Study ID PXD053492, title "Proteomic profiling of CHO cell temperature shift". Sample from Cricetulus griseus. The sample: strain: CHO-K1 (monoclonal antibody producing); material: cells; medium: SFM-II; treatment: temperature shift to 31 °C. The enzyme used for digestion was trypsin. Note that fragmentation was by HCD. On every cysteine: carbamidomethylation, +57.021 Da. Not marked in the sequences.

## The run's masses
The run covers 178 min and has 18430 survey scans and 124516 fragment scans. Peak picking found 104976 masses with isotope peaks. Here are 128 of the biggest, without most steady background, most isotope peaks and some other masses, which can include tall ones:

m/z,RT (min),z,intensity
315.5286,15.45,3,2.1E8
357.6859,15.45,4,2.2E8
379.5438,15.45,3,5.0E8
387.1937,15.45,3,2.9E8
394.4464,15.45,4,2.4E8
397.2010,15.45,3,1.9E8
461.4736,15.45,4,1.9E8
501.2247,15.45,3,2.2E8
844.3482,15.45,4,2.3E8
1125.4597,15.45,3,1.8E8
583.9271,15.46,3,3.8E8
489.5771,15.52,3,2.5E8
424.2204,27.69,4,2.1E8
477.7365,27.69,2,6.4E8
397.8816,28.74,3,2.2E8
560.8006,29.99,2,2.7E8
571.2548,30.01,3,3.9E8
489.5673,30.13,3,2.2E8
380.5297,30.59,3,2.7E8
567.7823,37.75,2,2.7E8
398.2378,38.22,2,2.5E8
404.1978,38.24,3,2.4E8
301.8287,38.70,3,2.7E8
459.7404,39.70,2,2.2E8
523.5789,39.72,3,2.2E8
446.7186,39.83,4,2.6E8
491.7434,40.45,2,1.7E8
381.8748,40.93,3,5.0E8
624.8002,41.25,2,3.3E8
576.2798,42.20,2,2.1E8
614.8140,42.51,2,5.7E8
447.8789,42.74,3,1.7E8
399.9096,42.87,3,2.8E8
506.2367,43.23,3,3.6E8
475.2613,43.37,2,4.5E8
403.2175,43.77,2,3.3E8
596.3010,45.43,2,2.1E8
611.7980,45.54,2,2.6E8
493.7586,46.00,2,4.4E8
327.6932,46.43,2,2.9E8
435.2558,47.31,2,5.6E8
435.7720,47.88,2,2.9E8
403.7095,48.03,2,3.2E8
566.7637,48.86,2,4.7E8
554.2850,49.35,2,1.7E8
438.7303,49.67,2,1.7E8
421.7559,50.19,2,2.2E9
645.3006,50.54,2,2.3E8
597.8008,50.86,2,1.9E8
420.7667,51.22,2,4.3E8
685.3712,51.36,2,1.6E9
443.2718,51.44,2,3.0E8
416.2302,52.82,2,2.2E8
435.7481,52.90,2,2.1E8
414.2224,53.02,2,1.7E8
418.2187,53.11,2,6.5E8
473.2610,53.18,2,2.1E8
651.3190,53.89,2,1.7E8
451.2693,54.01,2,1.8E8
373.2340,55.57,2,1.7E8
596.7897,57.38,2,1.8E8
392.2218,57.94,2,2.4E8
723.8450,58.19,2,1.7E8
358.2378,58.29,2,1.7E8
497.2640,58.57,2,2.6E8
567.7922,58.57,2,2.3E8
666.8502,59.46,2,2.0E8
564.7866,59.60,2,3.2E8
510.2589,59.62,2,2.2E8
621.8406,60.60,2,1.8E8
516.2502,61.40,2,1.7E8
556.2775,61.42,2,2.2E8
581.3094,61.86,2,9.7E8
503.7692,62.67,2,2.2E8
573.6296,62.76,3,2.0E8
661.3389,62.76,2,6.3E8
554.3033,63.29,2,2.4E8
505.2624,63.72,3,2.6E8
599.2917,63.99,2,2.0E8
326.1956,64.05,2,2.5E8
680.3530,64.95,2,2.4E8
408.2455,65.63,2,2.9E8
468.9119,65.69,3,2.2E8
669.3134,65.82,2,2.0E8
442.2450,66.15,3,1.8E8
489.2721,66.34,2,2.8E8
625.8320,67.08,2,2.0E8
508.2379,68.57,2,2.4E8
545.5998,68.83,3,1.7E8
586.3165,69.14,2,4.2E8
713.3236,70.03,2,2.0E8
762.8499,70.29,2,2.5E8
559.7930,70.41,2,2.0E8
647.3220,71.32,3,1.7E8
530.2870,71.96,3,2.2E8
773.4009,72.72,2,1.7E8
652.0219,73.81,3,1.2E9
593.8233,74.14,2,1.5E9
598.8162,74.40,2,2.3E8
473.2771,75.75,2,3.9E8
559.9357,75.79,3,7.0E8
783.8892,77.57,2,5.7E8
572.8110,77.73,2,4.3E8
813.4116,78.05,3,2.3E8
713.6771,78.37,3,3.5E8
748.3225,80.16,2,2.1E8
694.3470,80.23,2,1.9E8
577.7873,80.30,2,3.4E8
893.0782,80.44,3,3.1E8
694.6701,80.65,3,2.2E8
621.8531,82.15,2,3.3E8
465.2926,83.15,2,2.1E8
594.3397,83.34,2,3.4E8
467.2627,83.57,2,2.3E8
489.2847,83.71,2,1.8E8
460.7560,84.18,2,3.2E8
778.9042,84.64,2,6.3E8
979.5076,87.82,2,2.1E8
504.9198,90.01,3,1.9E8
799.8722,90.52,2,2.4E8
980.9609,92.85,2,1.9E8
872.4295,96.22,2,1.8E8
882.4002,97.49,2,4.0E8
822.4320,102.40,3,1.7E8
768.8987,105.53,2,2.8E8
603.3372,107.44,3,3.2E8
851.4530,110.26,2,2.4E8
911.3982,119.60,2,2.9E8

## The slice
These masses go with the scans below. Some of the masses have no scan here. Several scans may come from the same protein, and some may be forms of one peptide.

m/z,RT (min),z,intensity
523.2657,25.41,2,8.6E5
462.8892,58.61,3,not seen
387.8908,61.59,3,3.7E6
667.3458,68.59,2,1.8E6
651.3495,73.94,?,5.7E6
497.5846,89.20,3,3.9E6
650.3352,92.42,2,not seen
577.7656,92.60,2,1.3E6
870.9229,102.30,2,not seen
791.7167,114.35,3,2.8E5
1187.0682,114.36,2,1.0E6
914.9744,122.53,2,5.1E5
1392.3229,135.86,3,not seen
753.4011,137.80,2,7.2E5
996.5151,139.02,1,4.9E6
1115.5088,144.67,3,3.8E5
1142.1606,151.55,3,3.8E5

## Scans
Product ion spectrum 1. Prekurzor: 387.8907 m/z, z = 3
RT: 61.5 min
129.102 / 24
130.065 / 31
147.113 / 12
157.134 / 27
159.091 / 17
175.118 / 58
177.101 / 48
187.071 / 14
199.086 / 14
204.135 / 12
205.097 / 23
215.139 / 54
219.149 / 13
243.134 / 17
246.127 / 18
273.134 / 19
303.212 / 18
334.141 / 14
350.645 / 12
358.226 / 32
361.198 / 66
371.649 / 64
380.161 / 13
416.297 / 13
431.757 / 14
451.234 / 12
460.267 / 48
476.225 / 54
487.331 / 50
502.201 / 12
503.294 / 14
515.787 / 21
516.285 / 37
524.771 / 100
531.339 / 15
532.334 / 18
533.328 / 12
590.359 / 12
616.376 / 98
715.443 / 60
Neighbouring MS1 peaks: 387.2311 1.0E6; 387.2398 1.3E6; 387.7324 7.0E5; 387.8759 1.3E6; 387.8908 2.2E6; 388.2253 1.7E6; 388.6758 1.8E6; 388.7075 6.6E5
What each peak is:
m/z 175.118: y_1
m/z 177.101: int GF-28
m/z 187.071: int EG
m/z 205.097: int GF
m/z 215.139: a_2
m/z 243.134: b_2
m/z 303.212: y_2
m/z 334.141: int EGF
m/z 358.226: y_6^2+
m/z 416.297: y_3
m/z 431.757: y_7^2+
m/z 460.267: y_8^2+
m/z 487.331: y_4
m/z 515.787: y_9-18^2+
m/z 616.376: y_5
m/z 715.443: y_6
Candidate peptides:
* IEGFVEALKR (confident)
From: Translation initiation factor eIF2B subunit beta (Eif2b2, A0A8C2MKR7)

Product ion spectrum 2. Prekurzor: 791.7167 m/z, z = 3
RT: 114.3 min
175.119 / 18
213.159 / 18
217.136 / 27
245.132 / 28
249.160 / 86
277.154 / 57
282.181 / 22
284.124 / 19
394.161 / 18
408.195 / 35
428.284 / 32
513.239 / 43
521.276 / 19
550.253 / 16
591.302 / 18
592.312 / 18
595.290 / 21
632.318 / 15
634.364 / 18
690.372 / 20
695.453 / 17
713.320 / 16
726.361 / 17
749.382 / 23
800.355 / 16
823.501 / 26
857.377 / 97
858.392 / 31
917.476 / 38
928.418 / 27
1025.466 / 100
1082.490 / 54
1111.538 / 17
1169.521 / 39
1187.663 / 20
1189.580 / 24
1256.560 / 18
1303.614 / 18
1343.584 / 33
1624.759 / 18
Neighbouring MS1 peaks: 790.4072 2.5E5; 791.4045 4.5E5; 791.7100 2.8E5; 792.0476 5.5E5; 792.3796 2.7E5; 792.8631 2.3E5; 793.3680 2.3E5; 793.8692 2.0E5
What each peak is:
m/z 217.136: int IM-28
m/z 245.132: int IM
m/z 249.160: a_2
m/z 277.154: b_2
m/z 282.181: int PAI
m/z 284.124: int DPA
m/z 394.161: y_3
m/z 408.195: b_3
m/z 513.239: y_9^2+
m/z 521.276: b_4
m/z 550.253: y_4
m/z 632.318: int PAGSYR
m/z 634.364: b_5
m/z 713.320: y_5
m/z 749.382: b_6
m/z 800.355: y_6
m/z 857.377: y_7
m/z 917.476: b_8
m/z 928.418: y_8
m/z 1025.466: y_9
m/z 1082.490: y_10
m/z 1111.538: b_21-18^2+
m/z 1169.521: y_11
m/z 1256.560: y_12
m/z 1343.584: y_13
m/z 1624.759: y_16
Candidate peptides:
* YIMILDPAISSSGPAGSYRPYD (confident)
From: Lysosomal alpha-glucosidase (A0A8C2QK49)

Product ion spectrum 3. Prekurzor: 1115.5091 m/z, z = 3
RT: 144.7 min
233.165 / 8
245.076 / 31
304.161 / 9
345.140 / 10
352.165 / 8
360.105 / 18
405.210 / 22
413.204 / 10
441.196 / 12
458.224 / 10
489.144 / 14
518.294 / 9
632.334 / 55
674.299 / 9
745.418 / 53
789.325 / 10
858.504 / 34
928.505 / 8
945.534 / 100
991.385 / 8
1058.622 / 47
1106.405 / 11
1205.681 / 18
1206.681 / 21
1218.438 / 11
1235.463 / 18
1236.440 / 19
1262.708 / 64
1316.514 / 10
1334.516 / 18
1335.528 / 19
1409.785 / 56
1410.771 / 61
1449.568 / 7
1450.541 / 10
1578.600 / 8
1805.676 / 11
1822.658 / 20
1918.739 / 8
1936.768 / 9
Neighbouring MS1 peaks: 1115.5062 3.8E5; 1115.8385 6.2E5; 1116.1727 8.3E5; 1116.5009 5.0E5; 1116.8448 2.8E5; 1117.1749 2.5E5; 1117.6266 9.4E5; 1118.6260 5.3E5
What each peak is:
m/z 245.076: int ED
m/z 304.161: y_2
m/z 345.140: b_3
m/z 352.165: int FGF
m/z 360.105: int DDE
m/z 405.210: y_3
m/z 441.196: b_4-17
m/z 458.224: b_4
m/z 489.144: int DEDE
m/z 518.294: y_4
m/z 632.334: y_5
m/z 674.299: b_6
m/z 745.418: y_6
m/z 789.325: b_7
m/z 858.504: y_7
m/z 928.505: y_8-17
m/z 945.534: y_8
m/z 991.385: b_9
m/z 1058.622: y_9
m/z 1106.405: b_10
m/z 1205.681: y_10
m/z 1206.681: y_10 M+1
m/z 1218.438: b_11-17
m/z 1235.463: b_11
m/z 1262.708: y_11
m/z 1316.514: b_12-18
m/z 1334.516: b_12
m/z 1335.528: b_12 M+1
m/z 1409.785: y_12
m/z 1578.600: b_14
m/z 1822.658: b_16
m/z 1918.739: b_17-17
Candidate peptides:
* QTDISEDSDDEVDEDEIFGFISLLNLTER (confident)
From: BRCA2 and CDKN1A-interacting protein (Bccip, G3IGN7)

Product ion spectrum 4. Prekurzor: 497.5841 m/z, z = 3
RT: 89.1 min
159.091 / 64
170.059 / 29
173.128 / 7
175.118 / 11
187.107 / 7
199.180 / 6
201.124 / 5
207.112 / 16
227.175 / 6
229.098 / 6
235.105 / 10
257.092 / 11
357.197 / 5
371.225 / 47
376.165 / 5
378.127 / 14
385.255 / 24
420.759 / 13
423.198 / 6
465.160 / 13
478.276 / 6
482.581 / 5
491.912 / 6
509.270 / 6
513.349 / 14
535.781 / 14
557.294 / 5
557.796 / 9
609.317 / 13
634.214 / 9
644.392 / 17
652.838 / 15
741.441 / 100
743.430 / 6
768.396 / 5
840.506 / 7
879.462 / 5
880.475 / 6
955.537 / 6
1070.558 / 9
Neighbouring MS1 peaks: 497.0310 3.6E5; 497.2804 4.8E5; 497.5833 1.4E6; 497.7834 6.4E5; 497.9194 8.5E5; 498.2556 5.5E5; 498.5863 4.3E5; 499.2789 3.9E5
What each peak is:
m/z 159.091: immonium W
m/z 175.118: y_1
m/z 207.112: int SF-28
m/z 229.098: int PM
m/z 235.105: int SF
m/z 357.197: int PMK
m/z 371.225: y_6^2+
m/z 378.127: int FDD
m/z 385.255: y_3
m/z 420.759: y_7^2+
m/z 465.160: int SFDD
m/z 478.276: y_8^2+
m/z 491.912: parent-17^3+
m/z 513.349: y_4
m/z 535.781: y_9^2+
m/z 609.317: y_10^2+
m/z 644.392: y_5
m/z 652.838: y_11^2+
m/z 741.441: y_6
m/z 840.506: y_7
m/z 955.537: y_8
m/z 1070.558: y_9
Candidate peptides:
* WSFDDVPMKPLR (confident)
From: BRCA2 and CDKN1A-interacting protein (Bccip, G3IGN7)

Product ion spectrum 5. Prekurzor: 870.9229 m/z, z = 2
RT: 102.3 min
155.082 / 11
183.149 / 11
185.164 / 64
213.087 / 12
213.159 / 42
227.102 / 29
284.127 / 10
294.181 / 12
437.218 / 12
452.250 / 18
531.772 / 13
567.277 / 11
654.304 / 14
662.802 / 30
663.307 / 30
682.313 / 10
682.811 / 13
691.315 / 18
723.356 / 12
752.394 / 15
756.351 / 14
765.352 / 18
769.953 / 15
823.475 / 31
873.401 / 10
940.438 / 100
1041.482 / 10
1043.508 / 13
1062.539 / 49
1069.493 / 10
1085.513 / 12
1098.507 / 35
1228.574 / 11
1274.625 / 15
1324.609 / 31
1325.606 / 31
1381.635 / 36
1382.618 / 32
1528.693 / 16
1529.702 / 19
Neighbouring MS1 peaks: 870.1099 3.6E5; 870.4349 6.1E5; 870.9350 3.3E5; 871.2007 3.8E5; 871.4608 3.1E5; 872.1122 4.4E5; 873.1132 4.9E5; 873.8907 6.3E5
What each peak is:
m/z 155.082: int GP
m/z 185.164: a_2
m/z 213.159: b_2
m/z 227.102: int PE
m/z 294.181: y_2
m/z 452.250: y_4
m/z 567.277: y_5
m/z 662.802: y_12^2+
m/z 663.307: y_12^2+ M+1
m/z 682.313: y_13-18^2+
m/z 682.811: y_13-18^2+ M+1
m/z 691.315: y_13^2+
m/z 940.438: y_8
m/z 1041.482: y_9
m/z 1098.507: y_10
m/z 1324.609: y_12
m/z 1325.606: y_12 M+1
m/z 1381.635: y_13
m/z 1528.693: y_14
m/z 1529.702: y_14 M+1
Candidate peptides:
* VIFGPEGTPFEDGTFK (confident)
From: E2 ubiquitin-conjugating enzyme (Ube2a, A0A8C2QEH8)

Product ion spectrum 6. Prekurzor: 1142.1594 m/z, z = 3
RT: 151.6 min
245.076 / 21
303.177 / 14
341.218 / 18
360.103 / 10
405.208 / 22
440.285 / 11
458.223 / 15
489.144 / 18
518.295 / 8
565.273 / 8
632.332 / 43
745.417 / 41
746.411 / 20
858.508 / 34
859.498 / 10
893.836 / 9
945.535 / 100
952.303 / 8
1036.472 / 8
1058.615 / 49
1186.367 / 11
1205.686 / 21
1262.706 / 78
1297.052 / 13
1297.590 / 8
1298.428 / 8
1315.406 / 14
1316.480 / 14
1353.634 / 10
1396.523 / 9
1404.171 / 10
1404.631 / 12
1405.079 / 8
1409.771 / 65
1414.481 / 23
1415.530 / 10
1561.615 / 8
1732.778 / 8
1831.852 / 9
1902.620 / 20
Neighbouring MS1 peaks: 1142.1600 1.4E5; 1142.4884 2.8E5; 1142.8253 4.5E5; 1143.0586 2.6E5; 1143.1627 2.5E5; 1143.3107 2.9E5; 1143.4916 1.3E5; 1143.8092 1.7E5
Against scan 3, this peptide measures about 79.95 Da heavier. The peaks in common include that scan's y_5, y_6, y_7, y_8, y_9, y_10, y_11 and y_12. Moved by the same mass: that scan's b_10 to 1186.367, b_11 to 1315.406, b_12 to 1414.481, b_16 to 1902.620.
What each peak is:
m/z 245.076: int ED
m/z 341.218: int LLN
m/z 360.103: int DDE
m/z 405.208: y_3
m/z 458.223: b_4
m/z 489.144: int DEDE
m/z 518.295: y_4
m/z 632.332: y_5
m/z 745.417: y_6
m/z 858.508: y_7
m/z 945.535: y_8
m/z 1058.615: y_9
m/z 1186.367: b_10
m/z 1205.686: y_10
m/z 1262.706: y_11
m/z 1315.406: b_11
m/z 1409.771: y_12
m/z 1414.481: b_12
m/z 1902.620: b_16
Candidate peptides:
* QTDIS(ph)EDSDDEVDEDEIFGFISLLNLTER (tentative)
* QTDISEDS(ph)DDEVDEDEIFGFISLLNLTER (doubtful)
From: BRCA2 and CDKN1A-interacting protein (Bccip, G3IGN7)

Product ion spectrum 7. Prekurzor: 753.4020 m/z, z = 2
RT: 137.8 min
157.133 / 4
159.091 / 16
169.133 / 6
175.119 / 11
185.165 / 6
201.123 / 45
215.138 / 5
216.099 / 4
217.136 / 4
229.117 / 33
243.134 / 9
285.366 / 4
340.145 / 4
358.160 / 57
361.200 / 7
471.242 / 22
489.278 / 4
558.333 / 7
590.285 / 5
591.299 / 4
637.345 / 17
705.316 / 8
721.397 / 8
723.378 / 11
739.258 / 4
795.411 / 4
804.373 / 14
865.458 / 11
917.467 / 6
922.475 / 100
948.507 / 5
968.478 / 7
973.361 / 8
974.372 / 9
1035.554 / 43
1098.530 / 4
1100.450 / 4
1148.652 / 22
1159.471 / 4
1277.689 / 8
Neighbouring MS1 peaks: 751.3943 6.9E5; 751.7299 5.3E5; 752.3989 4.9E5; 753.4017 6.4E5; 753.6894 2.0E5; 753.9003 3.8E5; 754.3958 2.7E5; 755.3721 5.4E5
What each peak is:
m/z 159.091: immonium W
m/z 175.119: y_1
m/z 201.123: a_2
m/z 215.138: int LE-28
m/z 229.117: b_2
m/z 243.134: int LE
m/z 340.145: b_3-18
m/z 358.160: b_3
m/z 361.200: y_2
m/z 471.242: b_4
m/z 637.345: y_4
m/z 865.458: y_6
m/z 922.475: y_7
m/z 1035.554: y_8
m/z 1148.652: y_9
m/z 1277.689: y_10
Candidate peptides:
* DLELIGLDYLWR (confident)
From: ubiquitinyl hydrolase 1 (Usp9x, A0A8C2MVQ0)

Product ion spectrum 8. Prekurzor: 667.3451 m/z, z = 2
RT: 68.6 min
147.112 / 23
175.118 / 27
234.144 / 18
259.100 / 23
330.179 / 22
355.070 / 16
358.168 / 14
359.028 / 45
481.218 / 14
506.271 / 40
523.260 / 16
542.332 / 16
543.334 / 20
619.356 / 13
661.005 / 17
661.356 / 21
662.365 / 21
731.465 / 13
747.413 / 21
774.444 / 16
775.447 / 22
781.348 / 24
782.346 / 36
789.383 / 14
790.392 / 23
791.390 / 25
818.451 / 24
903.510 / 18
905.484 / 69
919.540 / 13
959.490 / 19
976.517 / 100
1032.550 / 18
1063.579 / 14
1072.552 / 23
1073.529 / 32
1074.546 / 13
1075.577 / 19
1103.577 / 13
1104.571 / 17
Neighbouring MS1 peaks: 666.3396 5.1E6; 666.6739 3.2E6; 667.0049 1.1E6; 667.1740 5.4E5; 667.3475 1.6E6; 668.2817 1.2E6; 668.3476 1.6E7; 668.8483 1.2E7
What each peak is:
m/z 175.118: y_1
m/z 259.100: b_3
m/z 330.179: a_4
m/z 358.168: b_4
m/z 506.271: y_4
m/z 619.356: y_5
m/z 747.413: y_6
m/z 818.451: y_7
m/z 905.484: y_8
m/z 959.490: y_9-17
m/z 976.517: y_9
m/z 1075.577: y_10
Candidate peptides:
* GSNVASAQLPSFR (confident)
From: 28S rRNA (uridine-N(3))-methyltransferase (LOC100770213, A0A8C2MVW1)

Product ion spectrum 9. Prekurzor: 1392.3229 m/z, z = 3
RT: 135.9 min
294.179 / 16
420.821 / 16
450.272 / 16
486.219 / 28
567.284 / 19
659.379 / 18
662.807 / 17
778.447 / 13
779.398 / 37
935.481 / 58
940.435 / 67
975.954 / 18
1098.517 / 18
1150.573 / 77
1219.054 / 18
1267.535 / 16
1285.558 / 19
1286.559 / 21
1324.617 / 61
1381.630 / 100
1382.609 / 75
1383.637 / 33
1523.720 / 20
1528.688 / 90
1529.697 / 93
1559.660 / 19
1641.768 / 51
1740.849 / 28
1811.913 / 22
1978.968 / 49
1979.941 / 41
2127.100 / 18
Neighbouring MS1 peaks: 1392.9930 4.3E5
Against scan 5, this peptide measures about 2434.12 Da heavier. Shared peaks include that scan's y_2, y_5, y_8, y_10, y_12, y_12^2+, y_13 and y_14.
What each peak is:
m/z 294.179: y_2
m/z 450.272: int PPVGV
m/z 486.219: b_4
m/z 567.284: y_5
m/z 662.807: y_12^2+
m/z 779.398: b_7
m/z 935.481: b_9
m/z 940.435: y_8
m/z 1098.517: y_10
m/z 1150.573: b_12
m/z 1324.617: y_12
m/z 1381.630: y_13
m/z 1528.688: y_14
m/z 1529.697: y_14 M+1
m/z 1641.768: y_15
m/z 1740.849: y_16
m/z 1811.913: y_17
Candidate peptides:
* LQEDPPVGVSGAPSENNIMQWNAVIFGPEGTPFEDGTFK (fairly confident)
From: a variant or close relative of E2 ubiquitin-conjugating enzyme (Ube2a, A0A8C2QEH8)

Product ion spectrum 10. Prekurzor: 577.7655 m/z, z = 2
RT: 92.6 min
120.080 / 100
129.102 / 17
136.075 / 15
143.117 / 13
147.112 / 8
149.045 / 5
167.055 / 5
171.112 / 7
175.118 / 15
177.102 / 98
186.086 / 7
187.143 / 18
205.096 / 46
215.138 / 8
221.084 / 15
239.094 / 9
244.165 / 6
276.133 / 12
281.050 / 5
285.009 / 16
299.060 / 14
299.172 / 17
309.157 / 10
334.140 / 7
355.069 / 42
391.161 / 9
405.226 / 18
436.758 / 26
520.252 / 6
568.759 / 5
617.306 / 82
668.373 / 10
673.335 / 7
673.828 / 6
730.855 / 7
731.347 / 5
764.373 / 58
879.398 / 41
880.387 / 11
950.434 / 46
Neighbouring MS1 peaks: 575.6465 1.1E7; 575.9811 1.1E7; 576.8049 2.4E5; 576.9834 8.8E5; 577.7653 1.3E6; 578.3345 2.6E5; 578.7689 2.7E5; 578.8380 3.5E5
What each peak is:
m/z 120.080: immonium F
m/z 175.118: y_1
m/z 177.102: a_2
m/z 205.096: b_2
m/z 276.133: b_3
m/z 309.157: y_5^2+
m/z 334.140: int FAD
m/z 391.161: b_4
m/z 405.226: y_3
m/z 520.252: y_4
m/z 568.759: parent-18^2+
m/z 617.306: y_5
m/z 764.373: y_6
m/z 879.398: y_7
m/z 950.434: y_8
Candidate peptides:
* GFADFPDMVR (confident)
From: Lysosomal alpha-glucosidase (A0A8C2QK49)

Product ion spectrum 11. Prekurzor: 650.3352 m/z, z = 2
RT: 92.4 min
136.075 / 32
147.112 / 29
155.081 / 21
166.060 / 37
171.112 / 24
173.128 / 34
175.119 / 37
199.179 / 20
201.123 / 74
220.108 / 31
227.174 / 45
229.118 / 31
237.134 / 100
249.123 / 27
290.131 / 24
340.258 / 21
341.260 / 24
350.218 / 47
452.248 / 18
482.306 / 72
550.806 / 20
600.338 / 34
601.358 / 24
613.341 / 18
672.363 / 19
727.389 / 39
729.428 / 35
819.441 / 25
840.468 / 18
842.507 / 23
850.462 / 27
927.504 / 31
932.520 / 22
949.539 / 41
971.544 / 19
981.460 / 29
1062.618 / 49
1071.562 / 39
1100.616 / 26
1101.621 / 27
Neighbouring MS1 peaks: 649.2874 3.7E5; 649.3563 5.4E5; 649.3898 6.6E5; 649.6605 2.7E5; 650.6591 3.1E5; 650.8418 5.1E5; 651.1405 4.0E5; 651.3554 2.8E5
What each peak is:
m/z 175.119: y_1
m/z 201.123: a_2
m/z 229.118: b_2
m/z 482.306: y_4
m/z 613.341: y_5
m/z 727.389: y_6
m/z 840.468: y_7
m/z 927.504: y_8
m/z 1071.562: y_10
Candidate peptides:
* DLGSSLNMPPLR (confident)
From: ubiquitinyl hydrolase 1 (Usp9x, A0A8C2MVQ0)

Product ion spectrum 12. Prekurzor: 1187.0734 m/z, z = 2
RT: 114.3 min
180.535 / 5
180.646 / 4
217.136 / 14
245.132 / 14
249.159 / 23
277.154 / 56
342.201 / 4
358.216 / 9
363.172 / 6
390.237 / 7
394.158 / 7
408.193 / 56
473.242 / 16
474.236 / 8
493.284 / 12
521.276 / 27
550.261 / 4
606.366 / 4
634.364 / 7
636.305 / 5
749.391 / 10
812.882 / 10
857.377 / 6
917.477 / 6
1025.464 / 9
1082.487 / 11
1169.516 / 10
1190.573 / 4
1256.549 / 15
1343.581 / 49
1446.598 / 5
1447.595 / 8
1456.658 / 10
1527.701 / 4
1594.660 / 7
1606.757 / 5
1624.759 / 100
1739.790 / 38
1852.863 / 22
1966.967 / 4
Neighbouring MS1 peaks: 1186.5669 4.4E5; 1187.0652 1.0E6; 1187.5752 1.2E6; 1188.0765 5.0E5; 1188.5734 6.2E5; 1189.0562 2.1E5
The same neutral mass as scan 2, in a different charge state and at about the same time. Recurring here: scan 2's y_4, y_7, y_9, y_10, y_11, y_12, y_13 and y_16.
What each peak is:
m/z 217.136: int IM-28
m/z 245.132: int IM
m/z 249.159: a_2
m/z 277.154: b_2
m/z 342.201: int ILD
m/z 358.216: int IMI
m/z 394.158: y_3
m/z 408.193: b_3
m/z 473.242: int MILD
m/z 493.284: a_4
m/z 521.276: b_4
m/z 550.261: y_4
m/z 606.366: a_5
m/z 634.364: b_5
m/z 749.391: b_6
m/z 812.882: y_16^2+
m/z 857.377: y_7
m/z 917.477: b_8
m/z 1025.464: y_9
m/z 1082.487: y_10
m/z 1169.516: y_11
m/z 1256.549: y_12
m/z 1343.581: y_13
m/z 1456.658: y_14
m/z 1527.701: y_15
m/z 1606.757: y_16-18
m/z 1624.759: y_16
m/z 1739.790: y_17
m/z 1852.863: y_18
Candidate peptides:
* YIMILDPAISSSGPAGSYRPYD (confident)
From: Lysosomal alpha-glucosidase (A0A8C2QK49)

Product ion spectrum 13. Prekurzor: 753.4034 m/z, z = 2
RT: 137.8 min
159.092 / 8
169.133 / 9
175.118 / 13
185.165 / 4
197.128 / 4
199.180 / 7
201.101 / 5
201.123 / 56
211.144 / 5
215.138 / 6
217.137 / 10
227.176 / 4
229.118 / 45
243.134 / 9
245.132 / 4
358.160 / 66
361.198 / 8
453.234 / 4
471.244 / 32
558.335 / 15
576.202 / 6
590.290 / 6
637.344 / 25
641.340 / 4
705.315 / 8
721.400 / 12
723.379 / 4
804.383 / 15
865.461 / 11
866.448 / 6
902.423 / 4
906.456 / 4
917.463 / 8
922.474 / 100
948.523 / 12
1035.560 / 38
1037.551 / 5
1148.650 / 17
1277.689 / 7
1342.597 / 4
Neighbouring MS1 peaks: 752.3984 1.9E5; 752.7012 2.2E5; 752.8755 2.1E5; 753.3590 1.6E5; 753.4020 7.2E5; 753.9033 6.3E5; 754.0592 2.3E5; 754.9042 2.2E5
Same precursor as scan 7 and at about the same time. Shared peaks include scan 7's y_1, y_2, y_4, y_6, y_7, y_8, y_9 and y_10.
What each peak is:
m/z 159.092: immonium W
m/z 175.118: y_1
m/z 199.180: int LI-28
m/z 201.123: a_2
m/z 215.138: int LE-28
m/z 227.176: int LI
m/z 229.118: b_2
m/z 243.134: int LE
m/z 358.160: b_3
m/z 361.198: y_2
m/z 453.234: b_4-18
m/z 471.244: b_4
m/z 637.344: y_4
m/z 865.461: y_6
m/z 922.474: y_7
m/z 1035.560: y_8
m/z 1148.650: y_9
m/z 1277.689: y_10
Candidate peptides:
* DLELIGLDYLWR (confident)
From: ubiquitinyl hydrolase 1 (Usp9x, A0A8C2MVQ0)

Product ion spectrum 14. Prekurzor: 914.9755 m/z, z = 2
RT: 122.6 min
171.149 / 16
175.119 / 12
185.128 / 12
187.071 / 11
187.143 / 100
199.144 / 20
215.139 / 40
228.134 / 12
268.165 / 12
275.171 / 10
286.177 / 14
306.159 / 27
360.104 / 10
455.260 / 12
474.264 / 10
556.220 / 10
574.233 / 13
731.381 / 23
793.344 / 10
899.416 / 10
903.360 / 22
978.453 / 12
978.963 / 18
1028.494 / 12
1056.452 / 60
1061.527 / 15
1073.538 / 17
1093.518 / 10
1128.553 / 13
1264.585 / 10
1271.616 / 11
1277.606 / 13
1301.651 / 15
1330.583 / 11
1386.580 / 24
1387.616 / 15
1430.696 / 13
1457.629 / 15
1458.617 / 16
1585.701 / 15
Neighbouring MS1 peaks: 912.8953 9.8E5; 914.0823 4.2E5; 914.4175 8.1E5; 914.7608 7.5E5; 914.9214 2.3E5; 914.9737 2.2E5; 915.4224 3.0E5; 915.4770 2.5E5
What each peak is:
m/z 185.128: b_2
m/z 268.165: b_3-18
m/z 275.171: y_3
m/z 286.177: b_3
m/z 474.264: y_5
m/z 731.381: y_7
m/z 1073.538: y_10
m/z 1301.651: y_12
m/z 1430.696: y_13
Candidate peptides:
* ALTLEDLDNIWAAQAGK (confident)
From: ubiquitinyl hydrolase 1 (Usp9x, A0A8C2MVQ0)

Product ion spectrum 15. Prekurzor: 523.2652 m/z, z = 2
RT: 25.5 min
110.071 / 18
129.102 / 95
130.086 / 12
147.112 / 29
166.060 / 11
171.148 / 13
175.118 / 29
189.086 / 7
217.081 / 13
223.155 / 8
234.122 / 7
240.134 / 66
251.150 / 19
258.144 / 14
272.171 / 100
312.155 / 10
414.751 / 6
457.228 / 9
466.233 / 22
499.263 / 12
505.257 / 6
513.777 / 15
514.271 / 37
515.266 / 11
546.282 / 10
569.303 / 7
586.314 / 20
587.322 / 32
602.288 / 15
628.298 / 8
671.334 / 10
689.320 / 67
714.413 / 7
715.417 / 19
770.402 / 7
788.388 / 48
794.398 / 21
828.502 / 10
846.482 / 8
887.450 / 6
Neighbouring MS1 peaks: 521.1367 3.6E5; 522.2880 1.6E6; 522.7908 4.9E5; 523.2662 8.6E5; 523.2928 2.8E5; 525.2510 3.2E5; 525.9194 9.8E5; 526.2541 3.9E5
What each peak is:
m/z 175.118: y_1
m/z 240.134: b_3-18
m/z 258.144: b_3
m/z 272.171: y_2
m/z 602.288: y_5
m/z 689.320: y_6
m/z 788.388: y_7
m/z 887.450: y_8
Candidate peptides:
* GTVVSSQDPR (confident)
From: 28S rRNA (uridine-N(3))-methyltransferase (LOC100770213, A0A8C2MVW1)

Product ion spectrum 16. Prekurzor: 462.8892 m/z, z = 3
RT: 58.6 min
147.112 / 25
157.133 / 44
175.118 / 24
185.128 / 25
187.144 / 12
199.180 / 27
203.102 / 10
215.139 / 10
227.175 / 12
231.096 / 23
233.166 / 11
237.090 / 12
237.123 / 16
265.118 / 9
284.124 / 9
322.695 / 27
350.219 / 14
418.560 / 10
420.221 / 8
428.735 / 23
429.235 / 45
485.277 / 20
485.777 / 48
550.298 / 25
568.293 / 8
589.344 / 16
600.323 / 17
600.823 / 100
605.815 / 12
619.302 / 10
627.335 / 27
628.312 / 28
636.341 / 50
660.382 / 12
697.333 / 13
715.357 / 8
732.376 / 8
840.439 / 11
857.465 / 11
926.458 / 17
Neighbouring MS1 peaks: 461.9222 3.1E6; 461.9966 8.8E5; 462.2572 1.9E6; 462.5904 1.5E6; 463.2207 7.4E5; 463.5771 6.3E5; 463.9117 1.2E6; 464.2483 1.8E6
What each peak is:
m/z 147.112: y_1
m/z 187.144: y_3^2+
m/z 600.323: y_5-17
m/z 619.302: y_11-18^2+
m/z 628.312: y_11^2+
m/z 715.357: y_6-17
m/z 732.376: y_6
m/z 926.458: y_8
Candidate peptides:
* MDTIGHDDELLK (fairly confident)
From: ubiquitinyl hydrolase 1 (Usp9x, A0A8C2MVQ0)

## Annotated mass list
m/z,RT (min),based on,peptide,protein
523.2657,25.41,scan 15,GTVVSSQDPR,28S rRNA (uridine-N(3))-methyltransferase (A0A8C2MVW1)
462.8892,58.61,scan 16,MDTIGHDDELLK,Usp9x
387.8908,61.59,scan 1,IEGFVEALKR,Eif2b2
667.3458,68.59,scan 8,GSNVASAQLPSFR,28S rRNA (uridine-N(3))-methyltransferase (A0A8C2MVW1)
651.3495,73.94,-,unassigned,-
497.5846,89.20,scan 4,WSFDDVPMKPLR,Bccip
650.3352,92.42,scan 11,DLGSSLNMPPLR,Usp9x
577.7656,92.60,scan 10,GFADFPDMVR,Lysosomal alpha-glucosidase (A0A8C2QK49)
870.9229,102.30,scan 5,VIFGPEGTPFEDGTFK,Ube2a
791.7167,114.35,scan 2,YIMILDPAISSSGPAGSYRPYD,Lysosomal alpha-glucosidase (A0A8C2QK49)
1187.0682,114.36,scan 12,YIMILDPAISSSGPAGSYRPYD,Lysosomal alpha-glucosidase (A0A8C2QK49)
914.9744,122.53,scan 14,ALTLEDLDNIWAAQAGK,Usp9x
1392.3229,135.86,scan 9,LQEDPPVGVSGAPSENNIMQWNAVIFGPEGTPFEDGTFK,a variant or close relative of Ube2a
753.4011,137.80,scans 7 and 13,DLELIGLDYLWR,Usp9x
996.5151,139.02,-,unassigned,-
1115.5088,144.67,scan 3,QTDISEDSDDEVDEDEIFGFISLLNLTER,Bccip
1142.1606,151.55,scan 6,QTDIS(ph)EDSDDEVDEDEIFGFISLLNLTER (site uncertain),Bccip

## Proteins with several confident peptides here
- Scans 2, 10 and 12: 2 peptides of Lysosomal alpha-glucosidase (A0A8C2QK49). These scans cover residues 416-425 and 434-455 of its 951 residues.
- Scans 3, 4 and 6: 2 peptides of BRCA2 and CDKN1A-interacting protein (Bccip, G3IGN7). These scans cover residues 107-135 and 279-290 of its 313 residues.
- Scans 5 and 9: 2 peptides of E2 ubiquitin-conjugating enzyme (Ube2a, A0A8C2QEH8) or of its close relatives.
- Scans 7, 11, 13, 14 and 16: 4 peptides of ubiquitinyl hydrolase 1 (Usp9x, A0A8C2MVQ0). These scans cover residues 425-441, 770-781, 1031-1042 and 1960-1971 of its 2558 residues.
- Scans 8 and 15: 2 peptides of 28S rRNA (uridine-N(3))-methyltransferase (LOC100770213, A0A8C2MVW1). These scans cover residues 242-251 and 291-303 of its 371 residues.